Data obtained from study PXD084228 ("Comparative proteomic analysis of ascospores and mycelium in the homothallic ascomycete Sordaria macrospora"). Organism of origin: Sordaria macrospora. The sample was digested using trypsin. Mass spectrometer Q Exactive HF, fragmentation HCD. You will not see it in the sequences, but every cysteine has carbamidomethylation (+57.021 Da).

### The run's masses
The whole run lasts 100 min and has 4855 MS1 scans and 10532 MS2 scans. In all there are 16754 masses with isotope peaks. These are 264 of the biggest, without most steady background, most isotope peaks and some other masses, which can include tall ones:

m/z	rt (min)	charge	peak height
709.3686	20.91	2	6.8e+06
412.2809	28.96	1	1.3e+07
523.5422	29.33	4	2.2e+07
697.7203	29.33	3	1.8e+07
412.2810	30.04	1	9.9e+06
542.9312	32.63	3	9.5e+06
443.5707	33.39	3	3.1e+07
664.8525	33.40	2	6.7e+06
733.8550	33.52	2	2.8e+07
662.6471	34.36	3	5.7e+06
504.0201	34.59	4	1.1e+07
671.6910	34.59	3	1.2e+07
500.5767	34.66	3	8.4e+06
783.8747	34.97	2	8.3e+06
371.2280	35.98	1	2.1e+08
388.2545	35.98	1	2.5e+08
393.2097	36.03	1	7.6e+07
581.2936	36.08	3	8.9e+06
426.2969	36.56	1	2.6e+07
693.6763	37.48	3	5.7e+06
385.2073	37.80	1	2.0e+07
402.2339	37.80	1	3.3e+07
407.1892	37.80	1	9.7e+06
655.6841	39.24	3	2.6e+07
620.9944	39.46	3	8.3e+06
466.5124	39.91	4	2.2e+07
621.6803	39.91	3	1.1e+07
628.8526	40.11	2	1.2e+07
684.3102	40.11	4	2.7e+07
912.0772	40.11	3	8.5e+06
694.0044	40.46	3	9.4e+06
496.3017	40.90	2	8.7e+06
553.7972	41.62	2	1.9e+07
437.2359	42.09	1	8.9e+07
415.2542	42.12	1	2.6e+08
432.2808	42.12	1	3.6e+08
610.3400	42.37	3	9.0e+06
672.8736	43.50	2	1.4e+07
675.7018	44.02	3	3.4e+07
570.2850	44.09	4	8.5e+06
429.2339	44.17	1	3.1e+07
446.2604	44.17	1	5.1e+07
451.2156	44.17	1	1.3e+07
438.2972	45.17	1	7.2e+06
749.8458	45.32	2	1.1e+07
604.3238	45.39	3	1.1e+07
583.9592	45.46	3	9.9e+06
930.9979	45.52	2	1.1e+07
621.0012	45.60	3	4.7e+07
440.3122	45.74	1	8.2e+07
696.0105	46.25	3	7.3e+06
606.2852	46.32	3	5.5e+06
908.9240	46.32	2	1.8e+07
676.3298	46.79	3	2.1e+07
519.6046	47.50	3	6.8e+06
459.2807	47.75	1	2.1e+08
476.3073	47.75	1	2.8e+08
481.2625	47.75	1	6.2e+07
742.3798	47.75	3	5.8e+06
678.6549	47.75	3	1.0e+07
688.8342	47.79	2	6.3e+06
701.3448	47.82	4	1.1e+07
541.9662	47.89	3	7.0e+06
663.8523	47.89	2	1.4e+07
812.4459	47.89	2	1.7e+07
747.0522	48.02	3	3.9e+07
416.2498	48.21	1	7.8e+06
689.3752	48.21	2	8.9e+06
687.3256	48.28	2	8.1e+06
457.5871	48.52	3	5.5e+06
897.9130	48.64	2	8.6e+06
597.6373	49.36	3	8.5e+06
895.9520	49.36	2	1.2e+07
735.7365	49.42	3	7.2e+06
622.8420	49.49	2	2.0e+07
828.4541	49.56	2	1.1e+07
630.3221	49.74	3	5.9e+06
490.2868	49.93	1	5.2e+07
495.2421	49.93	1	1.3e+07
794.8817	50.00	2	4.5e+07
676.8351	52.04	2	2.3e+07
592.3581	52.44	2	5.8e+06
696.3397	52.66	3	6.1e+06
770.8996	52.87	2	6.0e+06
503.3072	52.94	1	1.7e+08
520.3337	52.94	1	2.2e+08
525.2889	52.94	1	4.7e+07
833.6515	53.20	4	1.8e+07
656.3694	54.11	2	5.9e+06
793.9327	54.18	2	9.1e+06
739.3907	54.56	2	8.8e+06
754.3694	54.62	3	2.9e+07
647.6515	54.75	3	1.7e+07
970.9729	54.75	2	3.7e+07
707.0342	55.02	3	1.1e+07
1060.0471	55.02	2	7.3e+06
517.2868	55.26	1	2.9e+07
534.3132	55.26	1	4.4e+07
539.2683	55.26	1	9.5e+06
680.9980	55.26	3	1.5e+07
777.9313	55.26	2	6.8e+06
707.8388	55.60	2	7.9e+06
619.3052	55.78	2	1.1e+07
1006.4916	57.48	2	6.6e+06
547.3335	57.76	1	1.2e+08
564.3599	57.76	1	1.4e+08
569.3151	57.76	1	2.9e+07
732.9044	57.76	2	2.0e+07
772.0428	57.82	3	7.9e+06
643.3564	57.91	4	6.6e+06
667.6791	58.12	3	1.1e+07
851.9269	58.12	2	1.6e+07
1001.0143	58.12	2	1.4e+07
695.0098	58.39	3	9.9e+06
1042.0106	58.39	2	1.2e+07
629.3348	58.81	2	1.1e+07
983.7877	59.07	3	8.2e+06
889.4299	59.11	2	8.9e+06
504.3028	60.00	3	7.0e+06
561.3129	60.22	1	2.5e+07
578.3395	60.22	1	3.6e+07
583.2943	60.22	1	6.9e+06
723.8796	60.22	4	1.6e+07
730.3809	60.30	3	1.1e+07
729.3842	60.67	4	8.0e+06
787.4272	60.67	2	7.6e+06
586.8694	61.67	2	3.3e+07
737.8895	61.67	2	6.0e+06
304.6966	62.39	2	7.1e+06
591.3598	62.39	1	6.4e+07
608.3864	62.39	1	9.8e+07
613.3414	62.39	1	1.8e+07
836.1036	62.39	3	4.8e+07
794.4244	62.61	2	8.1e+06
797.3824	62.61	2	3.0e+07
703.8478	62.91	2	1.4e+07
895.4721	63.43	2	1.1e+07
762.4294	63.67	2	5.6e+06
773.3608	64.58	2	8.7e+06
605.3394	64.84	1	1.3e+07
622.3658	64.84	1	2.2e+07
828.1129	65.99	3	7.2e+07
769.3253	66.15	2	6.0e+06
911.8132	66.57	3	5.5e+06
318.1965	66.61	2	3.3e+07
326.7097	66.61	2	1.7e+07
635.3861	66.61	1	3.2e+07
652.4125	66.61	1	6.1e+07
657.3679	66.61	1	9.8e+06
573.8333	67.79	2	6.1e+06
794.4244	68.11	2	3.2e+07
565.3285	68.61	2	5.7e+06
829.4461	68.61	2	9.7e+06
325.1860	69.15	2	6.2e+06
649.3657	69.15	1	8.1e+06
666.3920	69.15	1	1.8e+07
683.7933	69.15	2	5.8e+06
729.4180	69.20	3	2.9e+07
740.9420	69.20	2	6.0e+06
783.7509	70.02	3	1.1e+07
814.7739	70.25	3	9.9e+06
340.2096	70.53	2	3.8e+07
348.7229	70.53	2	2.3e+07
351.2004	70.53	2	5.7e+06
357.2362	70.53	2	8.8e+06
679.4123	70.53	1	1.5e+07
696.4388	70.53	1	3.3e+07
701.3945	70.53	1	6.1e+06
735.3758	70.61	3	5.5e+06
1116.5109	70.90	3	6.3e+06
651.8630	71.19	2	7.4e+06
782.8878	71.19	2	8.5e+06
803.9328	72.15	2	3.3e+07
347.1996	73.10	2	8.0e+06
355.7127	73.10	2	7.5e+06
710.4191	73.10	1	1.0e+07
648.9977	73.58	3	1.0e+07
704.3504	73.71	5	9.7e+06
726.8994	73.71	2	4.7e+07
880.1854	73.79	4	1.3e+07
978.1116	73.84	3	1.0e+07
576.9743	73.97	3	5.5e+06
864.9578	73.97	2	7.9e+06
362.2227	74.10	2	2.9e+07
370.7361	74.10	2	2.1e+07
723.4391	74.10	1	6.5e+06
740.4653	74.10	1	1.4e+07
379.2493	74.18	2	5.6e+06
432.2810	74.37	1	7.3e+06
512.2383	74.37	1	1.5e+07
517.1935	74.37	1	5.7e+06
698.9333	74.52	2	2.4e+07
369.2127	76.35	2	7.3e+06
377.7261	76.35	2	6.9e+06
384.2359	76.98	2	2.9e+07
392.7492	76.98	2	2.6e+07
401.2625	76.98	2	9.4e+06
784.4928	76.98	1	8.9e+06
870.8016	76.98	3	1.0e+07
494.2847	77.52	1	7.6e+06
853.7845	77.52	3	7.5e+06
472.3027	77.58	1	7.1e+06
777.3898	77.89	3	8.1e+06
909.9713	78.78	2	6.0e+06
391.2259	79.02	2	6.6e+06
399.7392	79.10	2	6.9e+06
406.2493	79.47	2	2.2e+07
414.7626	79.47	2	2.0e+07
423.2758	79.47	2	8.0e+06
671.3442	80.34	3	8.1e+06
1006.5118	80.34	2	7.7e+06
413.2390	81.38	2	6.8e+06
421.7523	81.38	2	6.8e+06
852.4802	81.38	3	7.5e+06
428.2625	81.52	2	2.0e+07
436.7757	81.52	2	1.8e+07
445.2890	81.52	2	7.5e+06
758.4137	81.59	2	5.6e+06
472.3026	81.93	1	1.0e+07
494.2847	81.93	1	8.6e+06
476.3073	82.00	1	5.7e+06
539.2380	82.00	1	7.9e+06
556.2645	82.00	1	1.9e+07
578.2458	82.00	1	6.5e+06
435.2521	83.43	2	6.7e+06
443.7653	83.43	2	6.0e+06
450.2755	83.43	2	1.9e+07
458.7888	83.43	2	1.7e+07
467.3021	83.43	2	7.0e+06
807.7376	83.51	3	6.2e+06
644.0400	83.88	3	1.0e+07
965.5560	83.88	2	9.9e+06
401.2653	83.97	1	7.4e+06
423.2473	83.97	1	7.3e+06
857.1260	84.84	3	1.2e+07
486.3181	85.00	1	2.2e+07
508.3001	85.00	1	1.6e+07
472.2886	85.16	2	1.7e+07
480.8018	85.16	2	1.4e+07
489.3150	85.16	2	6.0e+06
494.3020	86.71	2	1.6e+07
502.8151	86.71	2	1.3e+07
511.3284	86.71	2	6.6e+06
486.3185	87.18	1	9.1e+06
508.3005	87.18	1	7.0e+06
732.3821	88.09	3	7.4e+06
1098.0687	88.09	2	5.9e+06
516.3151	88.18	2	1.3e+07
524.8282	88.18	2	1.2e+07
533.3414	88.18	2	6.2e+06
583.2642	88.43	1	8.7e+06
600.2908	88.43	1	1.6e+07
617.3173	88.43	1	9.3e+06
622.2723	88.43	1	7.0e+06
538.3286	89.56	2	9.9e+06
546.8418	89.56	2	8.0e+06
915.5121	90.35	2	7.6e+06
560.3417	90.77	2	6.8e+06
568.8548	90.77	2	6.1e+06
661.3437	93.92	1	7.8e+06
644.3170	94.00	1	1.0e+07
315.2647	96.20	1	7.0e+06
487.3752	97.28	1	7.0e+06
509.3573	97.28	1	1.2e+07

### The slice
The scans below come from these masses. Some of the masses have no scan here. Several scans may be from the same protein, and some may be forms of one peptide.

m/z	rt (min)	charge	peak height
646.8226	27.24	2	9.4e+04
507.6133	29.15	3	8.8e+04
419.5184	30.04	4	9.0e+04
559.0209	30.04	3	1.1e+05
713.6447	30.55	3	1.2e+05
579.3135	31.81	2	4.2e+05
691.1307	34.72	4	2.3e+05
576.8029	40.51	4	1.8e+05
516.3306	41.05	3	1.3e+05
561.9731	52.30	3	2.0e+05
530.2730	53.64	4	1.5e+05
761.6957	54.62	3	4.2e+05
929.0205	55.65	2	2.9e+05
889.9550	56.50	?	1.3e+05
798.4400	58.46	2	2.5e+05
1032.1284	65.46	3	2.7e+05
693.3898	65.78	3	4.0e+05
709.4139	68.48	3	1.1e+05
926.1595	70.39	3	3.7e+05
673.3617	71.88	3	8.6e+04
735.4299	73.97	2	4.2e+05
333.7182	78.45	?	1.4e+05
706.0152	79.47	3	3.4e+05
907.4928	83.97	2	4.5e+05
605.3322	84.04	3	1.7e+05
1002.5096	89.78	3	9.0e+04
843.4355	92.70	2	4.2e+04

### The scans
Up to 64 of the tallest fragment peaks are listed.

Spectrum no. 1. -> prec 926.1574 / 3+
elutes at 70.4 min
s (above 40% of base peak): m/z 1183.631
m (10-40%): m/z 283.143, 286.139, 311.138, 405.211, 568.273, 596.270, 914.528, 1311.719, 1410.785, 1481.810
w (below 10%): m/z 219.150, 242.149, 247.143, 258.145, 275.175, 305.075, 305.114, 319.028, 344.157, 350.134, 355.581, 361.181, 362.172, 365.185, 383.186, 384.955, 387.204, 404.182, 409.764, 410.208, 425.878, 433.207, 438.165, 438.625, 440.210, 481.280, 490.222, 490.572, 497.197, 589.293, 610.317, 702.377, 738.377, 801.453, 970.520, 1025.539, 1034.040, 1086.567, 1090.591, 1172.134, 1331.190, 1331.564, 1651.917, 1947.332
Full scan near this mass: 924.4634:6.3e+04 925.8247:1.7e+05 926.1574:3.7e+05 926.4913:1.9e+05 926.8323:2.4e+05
Assigned peaks: internal VF-CO at 219.15; internal IQ at 242.15; internal VF at 247.14; a3 at 258.15; internal FY-CO at 283.14; b3 at 286.14; internal FY at 311.14; y3-NH3 at 344.16; y3 at 361.18; internal DVF at 362.17; a4 at 405.21; internal VFY at 410.21; b4 at 433.21; y4 at 490.22; a5 at 568.27; y5 at 589.29; b5 at 596.27; y6 at 702.38; y7 at 801.45; y8 at 914.53; y20-NH3²⁺ at 1025.54; y20²⁺ at 1034.04; y10 at 1086.57; y21²⁺ at 1090.59; y22²⁺ at 1172.13; y11 at 1183.63; y12 at 1311.72; y13 at 1410.79; y14 at 1481.81; y16 at 1651.92
Peptide candidates:
* ADVFYIQEGTGLAVKPGDLVIVEADR selected as M+1 99%

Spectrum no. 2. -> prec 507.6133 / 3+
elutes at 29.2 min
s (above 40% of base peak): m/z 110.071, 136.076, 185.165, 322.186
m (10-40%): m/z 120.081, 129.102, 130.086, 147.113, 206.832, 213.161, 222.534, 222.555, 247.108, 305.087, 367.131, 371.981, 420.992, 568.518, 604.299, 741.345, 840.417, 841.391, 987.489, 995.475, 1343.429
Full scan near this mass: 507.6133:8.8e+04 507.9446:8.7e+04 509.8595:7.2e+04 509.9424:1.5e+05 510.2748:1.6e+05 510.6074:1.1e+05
Assigned peaks: imm. H at 110.07; imm. F at 120.08; y1-H2O at 129.10; y1-NH3 at 130.09; y1 at 147.11; a2 at 185.17; b2 at 213.16; internal ALH at 322.19; y5 at 604.30; y6 at 741.35; y7 at 840.42; y8 at 987.49
Peptide candidates:
* LVALHFVHNDLDK 99%

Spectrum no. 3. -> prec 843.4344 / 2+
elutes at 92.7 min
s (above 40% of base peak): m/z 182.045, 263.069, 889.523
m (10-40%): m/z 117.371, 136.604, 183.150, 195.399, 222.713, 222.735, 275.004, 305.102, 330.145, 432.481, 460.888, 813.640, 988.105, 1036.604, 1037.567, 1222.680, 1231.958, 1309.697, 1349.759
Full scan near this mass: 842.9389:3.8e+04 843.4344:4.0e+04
Assigned peaks: b2 at 263.07; y7 at 889.52; y8 at 1036.60; y9 at 1222.68; y10 at 1309.70
Peptide candidates:
* DM[+15.9949]ISWFPIFFPLR selected as M+1 90%

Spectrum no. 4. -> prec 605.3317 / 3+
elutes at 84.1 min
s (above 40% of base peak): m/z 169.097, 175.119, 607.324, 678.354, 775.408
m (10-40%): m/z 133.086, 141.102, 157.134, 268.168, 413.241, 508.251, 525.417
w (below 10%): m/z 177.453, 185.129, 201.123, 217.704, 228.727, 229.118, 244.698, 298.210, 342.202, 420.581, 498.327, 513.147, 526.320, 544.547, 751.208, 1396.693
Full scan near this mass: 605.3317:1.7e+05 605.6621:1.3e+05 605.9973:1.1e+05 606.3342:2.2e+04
Assigned peaks: internal PA-CO at 141.10; a2 at 157.13; internal PA at 169.10; y1 at 175.12; b2 at 185.13; internal LD-CO at 201.12; internal LD at 229.12; internal VPA at 268.17; b3 at 298.21; internal LLD at 342.20; b4 at 413.24; a5 at 498.33; y4 at 508.25; b5 at 526.32; y5 at 607.32; y6 at 678.35; y7 at 775.41
Peptide candidates:
* ALLDILDEGVPAVFADR 99%

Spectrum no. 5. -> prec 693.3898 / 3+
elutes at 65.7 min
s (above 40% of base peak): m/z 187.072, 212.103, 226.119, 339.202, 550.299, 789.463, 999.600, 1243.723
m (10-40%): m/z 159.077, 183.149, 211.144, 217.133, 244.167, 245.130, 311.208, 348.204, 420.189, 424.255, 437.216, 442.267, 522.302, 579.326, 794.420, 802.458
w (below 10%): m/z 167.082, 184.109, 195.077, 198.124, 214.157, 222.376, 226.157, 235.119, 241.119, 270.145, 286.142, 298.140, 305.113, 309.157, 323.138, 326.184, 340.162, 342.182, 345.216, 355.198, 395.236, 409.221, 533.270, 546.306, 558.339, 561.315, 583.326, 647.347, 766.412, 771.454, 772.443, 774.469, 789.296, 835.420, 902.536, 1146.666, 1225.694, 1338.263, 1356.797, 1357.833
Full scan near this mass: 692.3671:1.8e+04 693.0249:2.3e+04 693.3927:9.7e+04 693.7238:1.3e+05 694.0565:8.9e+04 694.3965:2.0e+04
Assigned peaks: a2 at 159.08; internal IP-CO at 183.15; internal PN-CO at 184.11; b2 at 187.07; internal PQ-CO at 198.12; internal IP at 211.14; internal PN at 212.10; internal PF-CO at 217.13; internal PQ at 226.12; y2-H2O at 226.16; internal HP at 235.12; y2 at 244.17; internal PF at 245.13; b3 at 286.14; internal PNP at 309.16; internal PQI at 339.20; internal NPQ at 340.16; internal PFP at 342.18; y3 at 345.22; internal PLH at 348.20; y7²⁺ at 395.24; y4-H2O at 424.26; internal PNPQ at 437.22; y4 at 442.27; internal PLHPT at 546.31; internal PNPQI at 550.30; internal PIPLH at 558.34; y5-H2O at 561.32; y5 at 579.33; internal PQIPF at 583.33; y7-H2O at 771.45; y7-NH3 at 772.44; y7 at 789.46; y8 at 902.54; y9 at 999.60; y10 at 1146.67; y11-H2O at 1225.69; y11 at 1243.72; y12 at 1356.80
Peptide candidates:
* DAVPNPQIPFPIPLHPTPK 99%

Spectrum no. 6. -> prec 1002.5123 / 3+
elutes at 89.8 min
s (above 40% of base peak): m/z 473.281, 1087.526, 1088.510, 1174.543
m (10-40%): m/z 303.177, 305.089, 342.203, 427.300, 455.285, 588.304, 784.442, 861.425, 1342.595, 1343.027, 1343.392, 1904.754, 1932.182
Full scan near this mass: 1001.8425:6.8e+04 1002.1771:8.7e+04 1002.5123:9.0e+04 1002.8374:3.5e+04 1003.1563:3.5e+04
Assigned peaks: y2 at 303.18; b3 at 342.20; b4 at 455.29; y4 at 473.28; y5 at 588.30; b7 at 784.44; y7 at 861.43; y9 at 1087.53; y10 at 1174.54
Peptide candidates:
* LDILVTELLGSFGDNELSPECLDGIQR selected as M+2 85%

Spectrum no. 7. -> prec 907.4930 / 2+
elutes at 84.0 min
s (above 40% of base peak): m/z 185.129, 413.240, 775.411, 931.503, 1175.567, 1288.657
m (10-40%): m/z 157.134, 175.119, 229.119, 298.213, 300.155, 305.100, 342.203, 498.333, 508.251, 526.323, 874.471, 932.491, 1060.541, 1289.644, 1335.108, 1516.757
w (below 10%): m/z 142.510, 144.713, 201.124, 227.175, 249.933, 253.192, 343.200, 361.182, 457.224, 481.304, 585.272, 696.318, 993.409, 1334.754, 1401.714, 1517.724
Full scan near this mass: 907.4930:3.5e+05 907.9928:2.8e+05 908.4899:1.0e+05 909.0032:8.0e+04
The same neutral mass as scan 4, in a different charge state and at about the same time. Shared peaks include scan 4's b2, b3, b4, b5, y1, y4 and y7.
Assigned peaks: a2 at 157.13; y1 at 175.12; b2 at 185.13; internal LD-CO at 201.12; internal LL at 227.18; internal LD at 229.12; b3 at 298.21; internal LLD at 342.20; y3 at 361.18; b4 at 413.24; y4 at 508.25; b5 at 526.32; y7 at 775.41; y8 at 874.47; y9 at 931.50; y10 at 1060.54; y11 at 1175.57; y12 at 1288.66; y14 at 1516.76
Peptide candidates:
* ALLDILDEGVPAVFADR 99%

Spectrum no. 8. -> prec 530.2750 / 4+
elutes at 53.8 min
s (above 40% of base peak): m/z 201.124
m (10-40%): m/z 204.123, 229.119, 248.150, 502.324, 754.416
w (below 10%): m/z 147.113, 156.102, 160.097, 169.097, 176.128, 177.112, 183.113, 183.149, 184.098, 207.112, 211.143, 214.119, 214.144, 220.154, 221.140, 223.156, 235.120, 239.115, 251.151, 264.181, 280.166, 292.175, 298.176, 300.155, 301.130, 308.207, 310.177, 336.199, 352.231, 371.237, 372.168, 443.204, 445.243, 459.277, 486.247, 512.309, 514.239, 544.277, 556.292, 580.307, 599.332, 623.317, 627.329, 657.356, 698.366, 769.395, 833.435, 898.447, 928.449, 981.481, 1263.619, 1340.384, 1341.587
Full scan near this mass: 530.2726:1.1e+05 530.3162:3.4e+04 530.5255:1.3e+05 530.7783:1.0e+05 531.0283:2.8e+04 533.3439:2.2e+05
Assigned peaks: y1 at 147.11; internal PL-CO at 183.15; a2 at 201.12; internal PL at 211.14; internal AAA at 214.12; internal HL-CO at 223.16; b2 at 229.12; internal HP at 235.12; internal TH at 239.12; internal HL at 251.15; internal PLS-H2O at 280.17; internal PLS at 298.18; b3 at 300.16; internal YH at 301.13; y2 at 310.18; internal AYH at 372.17; internal AAYH at 443.20; internal PLSF at 445.24; y4 at 544.28; y11-H2O²⁺ at 623.32; y5 at 657.36; y6 at 754.42; y11 at 1263.62
Peptide candidates:
* DLAAAYHLAAETHPLSFYK 90%

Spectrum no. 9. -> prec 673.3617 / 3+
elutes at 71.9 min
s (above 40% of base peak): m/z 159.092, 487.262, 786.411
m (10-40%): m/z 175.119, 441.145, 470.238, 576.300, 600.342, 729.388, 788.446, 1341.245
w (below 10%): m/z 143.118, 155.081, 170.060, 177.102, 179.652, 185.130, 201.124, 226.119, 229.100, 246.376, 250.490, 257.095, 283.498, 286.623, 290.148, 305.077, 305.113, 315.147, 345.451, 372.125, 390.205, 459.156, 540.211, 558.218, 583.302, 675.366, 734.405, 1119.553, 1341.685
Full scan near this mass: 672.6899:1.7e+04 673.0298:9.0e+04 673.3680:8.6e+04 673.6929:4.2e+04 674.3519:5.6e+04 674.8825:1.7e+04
Assigned peaks: imm. W at 159.09; y1 at 175.12; b2 at 185.13; internal SL at 201.12; internal PQ at 226.12; internal WQ at 315.15; y3 at 390.21; y4-NH3 at 470.24; y4 at 487.26; y5 at 600.34; y6 at 729.39; y7 at 786.41
Peptide candidates:
* ALWQTSLGFGGLGEIPQSR selected as M+1 90%

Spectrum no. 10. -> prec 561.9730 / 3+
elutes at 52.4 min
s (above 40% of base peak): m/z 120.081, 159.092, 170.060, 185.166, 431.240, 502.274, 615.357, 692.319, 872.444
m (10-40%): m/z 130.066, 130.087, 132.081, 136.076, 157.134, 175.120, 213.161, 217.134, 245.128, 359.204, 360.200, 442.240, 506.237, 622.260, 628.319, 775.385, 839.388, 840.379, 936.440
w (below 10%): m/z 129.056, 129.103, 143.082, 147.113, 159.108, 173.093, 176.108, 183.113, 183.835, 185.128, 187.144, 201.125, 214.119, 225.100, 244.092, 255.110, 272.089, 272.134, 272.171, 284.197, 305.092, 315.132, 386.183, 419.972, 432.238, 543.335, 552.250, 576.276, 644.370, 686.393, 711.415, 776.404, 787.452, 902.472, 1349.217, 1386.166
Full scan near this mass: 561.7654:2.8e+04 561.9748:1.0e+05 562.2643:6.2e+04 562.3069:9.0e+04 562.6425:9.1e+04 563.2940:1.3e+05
Assigned peaks: y1 at 175.12; a2 at 185.17; b2 at 213.16; internal AAA at 214.12; y2-NH3 at 272.13; b3 at 284.20; internal NEA at 315.13; y3 at 360.20; y4 at 431.24; y5 at 502.27; y6 at 615.36; y7 at 686.39; b7 at 711.42; y8 at 787.45; y9 at 902.47
Peptide candidates:
* LVALNEAADTALAAANR 99%

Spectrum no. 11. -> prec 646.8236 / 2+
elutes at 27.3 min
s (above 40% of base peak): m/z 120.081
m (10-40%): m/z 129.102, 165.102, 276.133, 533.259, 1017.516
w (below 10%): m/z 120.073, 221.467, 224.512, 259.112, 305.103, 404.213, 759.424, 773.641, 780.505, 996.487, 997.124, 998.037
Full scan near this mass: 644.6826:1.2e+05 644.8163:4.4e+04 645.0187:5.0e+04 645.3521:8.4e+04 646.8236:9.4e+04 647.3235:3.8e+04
Assigned peaks: imm. F at 120.08; y1-H2O at 129.10; b2-NH3 at 259.11; b2 at 276.13; y3 at 404.21; y4 at 533.26; y6 at 759.42; y8 at 1017.52
Peptide candidates:
* FQEELIEQEK 90%

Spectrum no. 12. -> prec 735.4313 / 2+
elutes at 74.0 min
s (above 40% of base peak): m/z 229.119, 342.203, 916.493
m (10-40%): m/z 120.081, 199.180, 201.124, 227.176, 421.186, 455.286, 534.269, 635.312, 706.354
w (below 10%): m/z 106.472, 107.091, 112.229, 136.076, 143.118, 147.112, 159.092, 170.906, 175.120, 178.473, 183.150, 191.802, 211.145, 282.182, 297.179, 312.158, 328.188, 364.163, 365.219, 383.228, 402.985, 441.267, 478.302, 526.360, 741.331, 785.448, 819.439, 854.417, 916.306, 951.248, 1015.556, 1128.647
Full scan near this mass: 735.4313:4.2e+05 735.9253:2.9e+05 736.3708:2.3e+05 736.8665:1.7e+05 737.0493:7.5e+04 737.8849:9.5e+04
Assigned peaks: y1 at 147.11; internal PI-CO at 183.15; internal II-CO at 199.18; a2 at 201.12; internal PI at 211.15; internal II at 227.18; b2 at 229.12; internal PIA at 282.18; b3 at 342.20; y3 at 364.16; internal PIAT at 383.23; y4 at 421.19; b4 at 455.29; y5 at 534.27; y6 at 635.31; y7 at 706.35; y8 at 819.44; y9 at 916.49; y10 at 1015.56; y11 at 1128.65
Peptide candidates:
* DIILVPIATIGCGK 90%

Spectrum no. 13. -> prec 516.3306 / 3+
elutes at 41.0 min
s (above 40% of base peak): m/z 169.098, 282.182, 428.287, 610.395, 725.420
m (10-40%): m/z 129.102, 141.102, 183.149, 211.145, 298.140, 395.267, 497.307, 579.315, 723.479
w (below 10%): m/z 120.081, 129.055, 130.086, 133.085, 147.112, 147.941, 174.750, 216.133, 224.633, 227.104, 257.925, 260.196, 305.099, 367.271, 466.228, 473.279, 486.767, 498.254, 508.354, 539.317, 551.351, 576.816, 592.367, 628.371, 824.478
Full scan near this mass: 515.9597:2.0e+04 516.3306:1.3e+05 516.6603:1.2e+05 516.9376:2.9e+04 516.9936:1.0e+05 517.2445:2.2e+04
Assigned peaks: y1-H2O at 129.10; y1-NH3 at 130.09; internal PA-CO at 141.10; y1 at 147.11; internal PA at 169.10; internal PI-CO at 183.15; internal PI at 211.15; b2 at 216.13; internal EP at 227.10; y2 at 260.20; internal PIA at 282.18; internal PAE at 298.14; internal PIAI at 395.27; y4 at 428.29; internal PAEPA at 466.23; b5 at 497.31; y5-H2O at 539.32; internal PAEPAL at 579.32; b6 at 610.40; y6 at 628.37; b7 at 723.48; y7 at 725.42; y8 at 824.48
Peptide candidates:
* SKPIAIIVPAEPALK 90%

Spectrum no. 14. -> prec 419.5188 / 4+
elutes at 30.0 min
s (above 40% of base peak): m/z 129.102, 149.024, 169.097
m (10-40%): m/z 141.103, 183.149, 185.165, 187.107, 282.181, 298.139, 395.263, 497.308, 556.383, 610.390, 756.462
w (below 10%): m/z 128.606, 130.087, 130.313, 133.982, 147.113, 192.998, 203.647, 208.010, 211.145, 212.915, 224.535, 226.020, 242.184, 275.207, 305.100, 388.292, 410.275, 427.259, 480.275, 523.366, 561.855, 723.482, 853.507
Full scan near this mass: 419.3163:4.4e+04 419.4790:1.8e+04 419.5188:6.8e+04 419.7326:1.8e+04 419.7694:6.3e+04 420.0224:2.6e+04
Against scan 13, the neutral mass is about 128.08 Da heavier. Recurring here: scan 13's b5, b6, b7 and y1. Shifted by that mass: that scan's y6 to 756.46 (y7 here), y7 to 853.51 (y8 here).
Assigned peaks: y1-H2O at 129.10; y1-NH3 at 130.09; y1 at 147.11; y2 at 275.21; internal PIA at 282.18; internal PAE at 298.14; y3 at 388.29; internal PIAI at 395.26; internal KPIA at 410.28; y8²⁺ at 427.26; b5-NH3 at 480.28; b5 at 497.31; y5 at 556.38; b6 at 610.39; b7 at 723.48; y7 at 756.46; y8 at 853.51
Peptide candidates:
* SKPIAIIVPAEPALKK 99%

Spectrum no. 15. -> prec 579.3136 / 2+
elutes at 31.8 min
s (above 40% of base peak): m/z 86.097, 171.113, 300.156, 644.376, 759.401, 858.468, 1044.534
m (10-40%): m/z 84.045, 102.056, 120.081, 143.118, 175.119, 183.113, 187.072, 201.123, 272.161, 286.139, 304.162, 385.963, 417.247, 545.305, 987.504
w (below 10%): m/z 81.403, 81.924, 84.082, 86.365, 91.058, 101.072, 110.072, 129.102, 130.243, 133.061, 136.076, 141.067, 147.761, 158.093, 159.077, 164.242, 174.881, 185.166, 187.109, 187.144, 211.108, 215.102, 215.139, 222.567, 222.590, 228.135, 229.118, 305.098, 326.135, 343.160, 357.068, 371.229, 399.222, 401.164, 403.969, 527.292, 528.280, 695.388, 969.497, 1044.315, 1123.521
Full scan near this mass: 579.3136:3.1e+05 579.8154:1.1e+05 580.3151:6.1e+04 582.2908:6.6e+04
Assigned peaks: imm. E-H2O at 84.05; imm. L/I at 86.10; imm. Q at 101.07; imm. E at 102.06; a2 at 143.12; y1-NH3 at 158.09; internal GE-CO at 159.08; b2 at 171.11; y1 at 175.12; internal GE at 187.07; internal VD-CO at 187.11; internal EV-CO at 201.12; internal EV-H2O at 211.11; internal VD at 215.10; internal VQ at 228.14; internal EV at 229.12; a3 at 272.16; internal GEV at 286.14; b3 at 300.16; y2 at 304.16; internal DVQ at 343.16; a4 at 371.23; b4 at 399.22; internal GEVD at 401.16; y3 at 417.25; y4-H2O at 527.29; y4-NH3 at 528.28; y4 at 545.31; y5 at 644.38; y6 at 759.40; y7 at 858.47; y8-H2O at 969.50; y8 at 987.50; y9 at 1044.53
Peptide candidates:
* LGEVDVQLER 99%

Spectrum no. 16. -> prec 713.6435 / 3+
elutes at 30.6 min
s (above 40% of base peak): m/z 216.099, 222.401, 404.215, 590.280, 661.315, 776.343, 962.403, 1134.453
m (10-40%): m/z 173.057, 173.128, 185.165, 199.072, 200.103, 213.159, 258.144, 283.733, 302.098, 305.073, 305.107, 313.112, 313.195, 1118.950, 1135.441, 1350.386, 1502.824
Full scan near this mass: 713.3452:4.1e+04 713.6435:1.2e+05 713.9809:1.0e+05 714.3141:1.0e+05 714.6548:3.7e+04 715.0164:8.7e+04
Assigned peaks: internal GD at 173.06; b2-NH3 at 199.07; internal AGA at 200.10; b2 at 216.10; y2-H2O at 258.14; internal DGE at 302.10; b3-H2O at 313.11; y4 at 404.22; y6 at 590.28; y7 at 661.32; y8 at 776.34; y10 at 962.40; y12 at 1134.45
Peptide candidates:
* NTDFSVAGAAAGDGEDAGEGAEK 90%

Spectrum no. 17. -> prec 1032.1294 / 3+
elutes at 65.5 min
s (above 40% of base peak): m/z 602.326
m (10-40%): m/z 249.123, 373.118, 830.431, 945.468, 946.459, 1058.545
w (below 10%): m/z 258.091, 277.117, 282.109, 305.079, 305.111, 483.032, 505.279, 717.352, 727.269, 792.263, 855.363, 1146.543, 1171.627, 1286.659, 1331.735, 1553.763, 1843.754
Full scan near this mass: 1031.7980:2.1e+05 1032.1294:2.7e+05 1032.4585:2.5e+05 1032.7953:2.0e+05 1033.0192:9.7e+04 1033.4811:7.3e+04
Assigned peaks: a2 at 249.12; internal PC at 258.09; b2 at 277.12; internal PCD at 373.12; y5 at 505.28; y6 at 602.33; y7 at 717.35; internal PCDPEQ at 727.27; y8 at 830.43; y9 at 945.47; y10 at 1058.55; y11 at 1171.63; y12 at 1286.66
Peptide candidates:
* FEPCDPEQKPDSDFDDIIDLDPSVGSR selected as M+1 90%

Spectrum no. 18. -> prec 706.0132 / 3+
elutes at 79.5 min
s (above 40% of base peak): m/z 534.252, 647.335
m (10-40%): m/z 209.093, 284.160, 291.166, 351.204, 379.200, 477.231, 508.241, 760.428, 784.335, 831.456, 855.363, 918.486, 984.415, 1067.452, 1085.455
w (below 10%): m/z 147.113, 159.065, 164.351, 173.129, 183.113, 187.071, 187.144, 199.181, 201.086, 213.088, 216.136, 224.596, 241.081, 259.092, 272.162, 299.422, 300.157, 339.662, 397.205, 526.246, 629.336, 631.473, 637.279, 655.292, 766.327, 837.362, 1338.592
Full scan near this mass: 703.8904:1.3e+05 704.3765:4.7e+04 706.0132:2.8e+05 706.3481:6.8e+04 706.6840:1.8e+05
Assigned peaks: y1 at 147.11; internal GE at 187.07; internal EA at 201.09; b2-H2O at 209.09; y2-H2O at 216.14; internal EE-H2O at 241.08; internal EE at 259.09; internal LSA at 272.16; y3 at 291.17; internal GLE at 300.16; b4-H2O at 379.20; b4 at 397.21; y5 at 477.23; b5-H2O at 508.24; b5 at 526.25; y6 at 534.25; b6-H2O at 637.28; y7 at 647.34; b6 at 655.29; y8 at 760.43; b7-H2O at 766.33; b7 at 784.34; y9 at 831.46; b8-H2O at 837.36; b8 at 855.36; y10 at 918.49; b9 at 984.42; b10-H2O at 1067.45; b10 at 1085.46; b13-H2O at 1338.59
Peptide candidates:
* EPGLEEEAETLSALLGGEGSK 99%

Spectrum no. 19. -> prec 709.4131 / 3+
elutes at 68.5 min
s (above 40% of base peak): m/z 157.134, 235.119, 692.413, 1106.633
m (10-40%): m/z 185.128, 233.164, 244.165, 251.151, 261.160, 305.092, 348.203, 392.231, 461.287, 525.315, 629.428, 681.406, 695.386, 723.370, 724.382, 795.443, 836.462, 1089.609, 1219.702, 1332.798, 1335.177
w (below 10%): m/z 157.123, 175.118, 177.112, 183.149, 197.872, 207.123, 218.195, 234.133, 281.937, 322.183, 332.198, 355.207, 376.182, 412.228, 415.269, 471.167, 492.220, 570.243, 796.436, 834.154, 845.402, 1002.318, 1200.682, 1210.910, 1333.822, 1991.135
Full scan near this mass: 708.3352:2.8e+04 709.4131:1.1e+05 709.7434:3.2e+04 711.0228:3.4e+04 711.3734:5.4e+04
Assigned peaks: a2 at 157.13; b2 at 185.13; b3 at 332.20; internal PHL at 348.20; y3 at 355.21; y4 at 412.23; internal PHLL at 461.29; y5 at 525.32; y7 at 681.41; y8 at 795.44; y11-NH3 at 1089.61; y11 at 1106.63; b11-H2O at 1200.68; y12 at 1219.70; y13 at 1332.80
Peptide candidates:
* AIFLDPHLLPTLNGVLGHAK 99%

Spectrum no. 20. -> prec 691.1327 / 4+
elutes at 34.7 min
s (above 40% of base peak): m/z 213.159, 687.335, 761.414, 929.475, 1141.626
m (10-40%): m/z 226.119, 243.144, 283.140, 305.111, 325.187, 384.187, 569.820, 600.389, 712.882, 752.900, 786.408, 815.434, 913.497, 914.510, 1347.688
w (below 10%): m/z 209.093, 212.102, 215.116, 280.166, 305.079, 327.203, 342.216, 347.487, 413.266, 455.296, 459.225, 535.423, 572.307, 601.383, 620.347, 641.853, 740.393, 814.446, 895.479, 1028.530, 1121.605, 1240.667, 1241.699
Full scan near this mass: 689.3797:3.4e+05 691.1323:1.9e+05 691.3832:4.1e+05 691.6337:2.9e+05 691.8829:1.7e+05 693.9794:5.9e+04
Assigned peaks: b2 at 213.16; internal NK at 243.14; internal PGQ at 283.14; internal PVQ at 325.19; b3 at 327.20; internal VNK at 342.22; internal PGQT at 384.19; y3-NH3 at 413.27; b4 at 455.30; internal PPYT at 459.23; y10²⁺ at 569.82; internal PPYTL at 572.31; y11²⁺ at 620.35; internal PPYTLD at 687.34; y13²⁺ at 712.88; y6-NH3 at 740.39; b14-H2O²⁺ at 752.90; y14²⁺ at 761.41; y7 at 814.45; y10-NH3 at 1121.61; b10 at 1141.63
Peptide candidates:
* LVNKPPYTLDVPGQTPVQGETPVRR 90%

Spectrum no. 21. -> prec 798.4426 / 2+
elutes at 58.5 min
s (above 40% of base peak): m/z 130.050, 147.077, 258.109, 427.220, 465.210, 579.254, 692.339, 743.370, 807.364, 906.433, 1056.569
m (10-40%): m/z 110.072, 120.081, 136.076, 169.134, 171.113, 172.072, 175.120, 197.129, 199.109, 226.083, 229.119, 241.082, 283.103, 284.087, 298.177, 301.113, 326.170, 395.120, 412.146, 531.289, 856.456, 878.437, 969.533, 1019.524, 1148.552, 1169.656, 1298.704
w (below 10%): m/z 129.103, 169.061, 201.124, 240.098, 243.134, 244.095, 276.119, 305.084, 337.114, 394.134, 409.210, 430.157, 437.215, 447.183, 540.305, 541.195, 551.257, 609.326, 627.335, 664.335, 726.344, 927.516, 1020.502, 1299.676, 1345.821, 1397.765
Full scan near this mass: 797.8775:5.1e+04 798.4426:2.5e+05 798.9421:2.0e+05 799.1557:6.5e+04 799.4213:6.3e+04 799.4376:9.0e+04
Assigned peaks: a2 at 171.11; y1 at 175.12; b2 at 199.11; b3 at 298.18; internal PVE at 326.17; b4-H2O at 409.21; b4 at 427.22; y4 at 531.29; b5 at 540.31; b6-H2O at 609.33; b6 at 627.34; y6-NH3 at 726.34; y6 at 743.37; y7 at 856.46; y8 at 969.53; y9 at 1056.57; y10 at 1169.66; y11 at 1298.70; y12 at 1397.77
Peptide candidates:
* TPVEISILPDQIDR 99%

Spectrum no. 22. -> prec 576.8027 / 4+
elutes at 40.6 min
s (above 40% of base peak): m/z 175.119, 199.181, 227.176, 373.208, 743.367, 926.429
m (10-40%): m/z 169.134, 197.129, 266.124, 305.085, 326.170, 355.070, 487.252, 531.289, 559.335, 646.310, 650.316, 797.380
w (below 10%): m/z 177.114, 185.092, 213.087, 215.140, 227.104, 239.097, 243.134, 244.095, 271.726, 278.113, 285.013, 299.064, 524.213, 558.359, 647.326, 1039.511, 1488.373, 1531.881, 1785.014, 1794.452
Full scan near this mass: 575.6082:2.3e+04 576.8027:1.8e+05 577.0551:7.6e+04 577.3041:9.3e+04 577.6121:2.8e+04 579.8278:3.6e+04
Against scan 21, this peptide measures about 708.31 Da heavier. Recurring here: that scan's y1, y4 and y6.
Assigned peaks: y1 at 175.12; b2 at 266.12; internal PVE at 326.17; b4 at 524.21; y4 at 531.29; y5 at 646.31; y6 at 743.37
Peptide candidates:
* HQEEGKTPVEISILPDQIDR 90%

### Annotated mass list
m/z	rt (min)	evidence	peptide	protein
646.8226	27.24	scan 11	FQEELIEQEK	PWWP domain-containing protein (A0A8S9A1I4)
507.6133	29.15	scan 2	LVALHFVHNDLDK	tRNA ligase (A0A8S8ZJL0)
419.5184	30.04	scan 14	SKPIAIIVPAEPALKK	AMP-dependent synthetase/ligase domain-containing protein (A0A8S9A0U6)
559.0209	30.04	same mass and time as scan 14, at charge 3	SKPIAIIVPAEPALKK	AMP-dependent synthetase/ligase domain-containing protein (A0A8S9A0U6)
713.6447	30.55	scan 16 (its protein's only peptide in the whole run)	NTDFSVAGAAAGDGEDAGEGAEK	Cullin family profile domain-containing protein (A0A8S8ZT07) (rests on one peptide)
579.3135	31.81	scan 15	LGEVDVQLER	tRNA ligase (A0A8S8ZJL0)
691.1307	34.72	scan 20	LVNKPPYTLDVPGQTPVQGETPVRR	AMP-dependent synthetase/ligase domain-containing protein (A0A8S9A0U6)
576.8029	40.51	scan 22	HQEEGKTPVEISILPDQIDR	Protein arginine N-methyltransferase (A0A8S8ZTB2)
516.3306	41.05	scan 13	SKPIAIIVPAEPALK	AMP-dependent synthetase/ligase domain-containing protein (A0A8S9A0U6)
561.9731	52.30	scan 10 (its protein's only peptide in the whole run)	LVALNEAADTALAAANR	MED17 (rests on one peptide)
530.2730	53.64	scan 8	DLAAAYHLAAETHPLSFYK	PWWP domain-containing protein (A0A8S9A1I4)
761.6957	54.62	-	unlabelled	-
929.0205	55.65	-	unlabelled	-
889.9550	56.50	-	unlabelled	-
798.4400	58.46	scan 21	TPVEISILPDQIDR	Protein arginine N-methyltransferase (A0A8S8ZTB2)
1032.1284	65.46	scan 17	FEPCDPEQKPDSDFDDIIDLDPSVGSR selected as M+1	tRNA ligase (A0A8S8ZJL0)
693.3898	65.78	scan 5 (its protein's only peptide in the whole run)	DAVPNPQIPFPIPLHPTPK	PSP1 C-terminal domain-containing protein (A0A8S8ZNC2) (rests on one peptide)
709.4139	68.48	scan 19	AIFLDPHLLPTLNGVLGHAK	AMP-dependent synthetase/ligase domain-containing protein (A0A8S9A0U6)
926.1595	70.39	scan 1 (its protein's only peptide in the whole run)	ADVFYIQEGTGLAVKPGDLVIVEADR selected as M+1	PSP1 C-terminal domain-containing protein (A0A8S8ZNC2) (rests on one peptide)
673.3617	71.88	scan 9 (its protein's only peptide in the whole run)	ALWQTSLGFGGLGEIPQSR selected as M+1	PSP1 C-terminal domain-containing protein (A0A8S8ZNC2) (rests on one peptide)
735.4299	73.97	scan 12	DIILVPIATIGCGK	tRNA ligase (A0A8S8ZJL0)
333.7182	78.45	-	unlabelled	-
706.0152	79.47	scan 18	EPGLEEEAETLSALLGGEGSK	Protein arginine N-methyltransferase (A0A8S8ZTB2)
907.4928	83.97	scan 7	ALLDILDEGVPAVFADR	tRNA ligase (A0A8S8ZJL0)
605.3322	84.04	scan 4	ALLDILDEGVPAVFADR	tRNA ligase (A0A8S8ZJL0)
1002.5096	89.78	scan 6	LDILVTELLGSFGDNELSPECLDGIQR selected as M+2	Protein arginine N-methyltransferase (A0A8S8ZTB2)
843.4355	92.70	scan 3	DM[+15.9949]ISWFPIFFPLR selected as M+1	Protein arginine N-methyltransferase (A0A8S8ZTB2)

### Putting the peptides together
- Scans 1, 5 and 9: 3 peptides of PSP1 C-terminal domain-containing protein (SMACR_02460, A0A8S8ZNC2). These scans cover residues 193-211, 397-415 and 532-557 of its 896 residues.
- Scans 2, 4, 7, 12, 15 and 17: 5 peptides of tRNA ligase (SMACR_07337, A0A8S8ZJL0). These scans cover residues 544-557, 590-606, 630-642, 681-707 and 860-869 of its 966 residues.
- Scans 3, 6, 18, 21 and 22: 5 peptides of Protein arginine N-methyltransferase (SMACR_02353, A0A8S8ZTB2). These scans cover residues 197-217, 530-556, 697-716 and 720-732 of its 792 residues.
- Scans 8 and 11: 2 peptides of PWWP domain-containing protein (SMACR_04341, A0A8S9A1I4). These scans cover residues 273-291 and 297-306 of its 641 residues.
- Scans 13, 14, 19 and 20: 4 peptides of AMP-dependent synthetase/ligase domain-containing protein (SMACR_01764, A0A8S9A0U6). These scans cover residues 12-36, 198-217 and 603-618 of its 706 residues.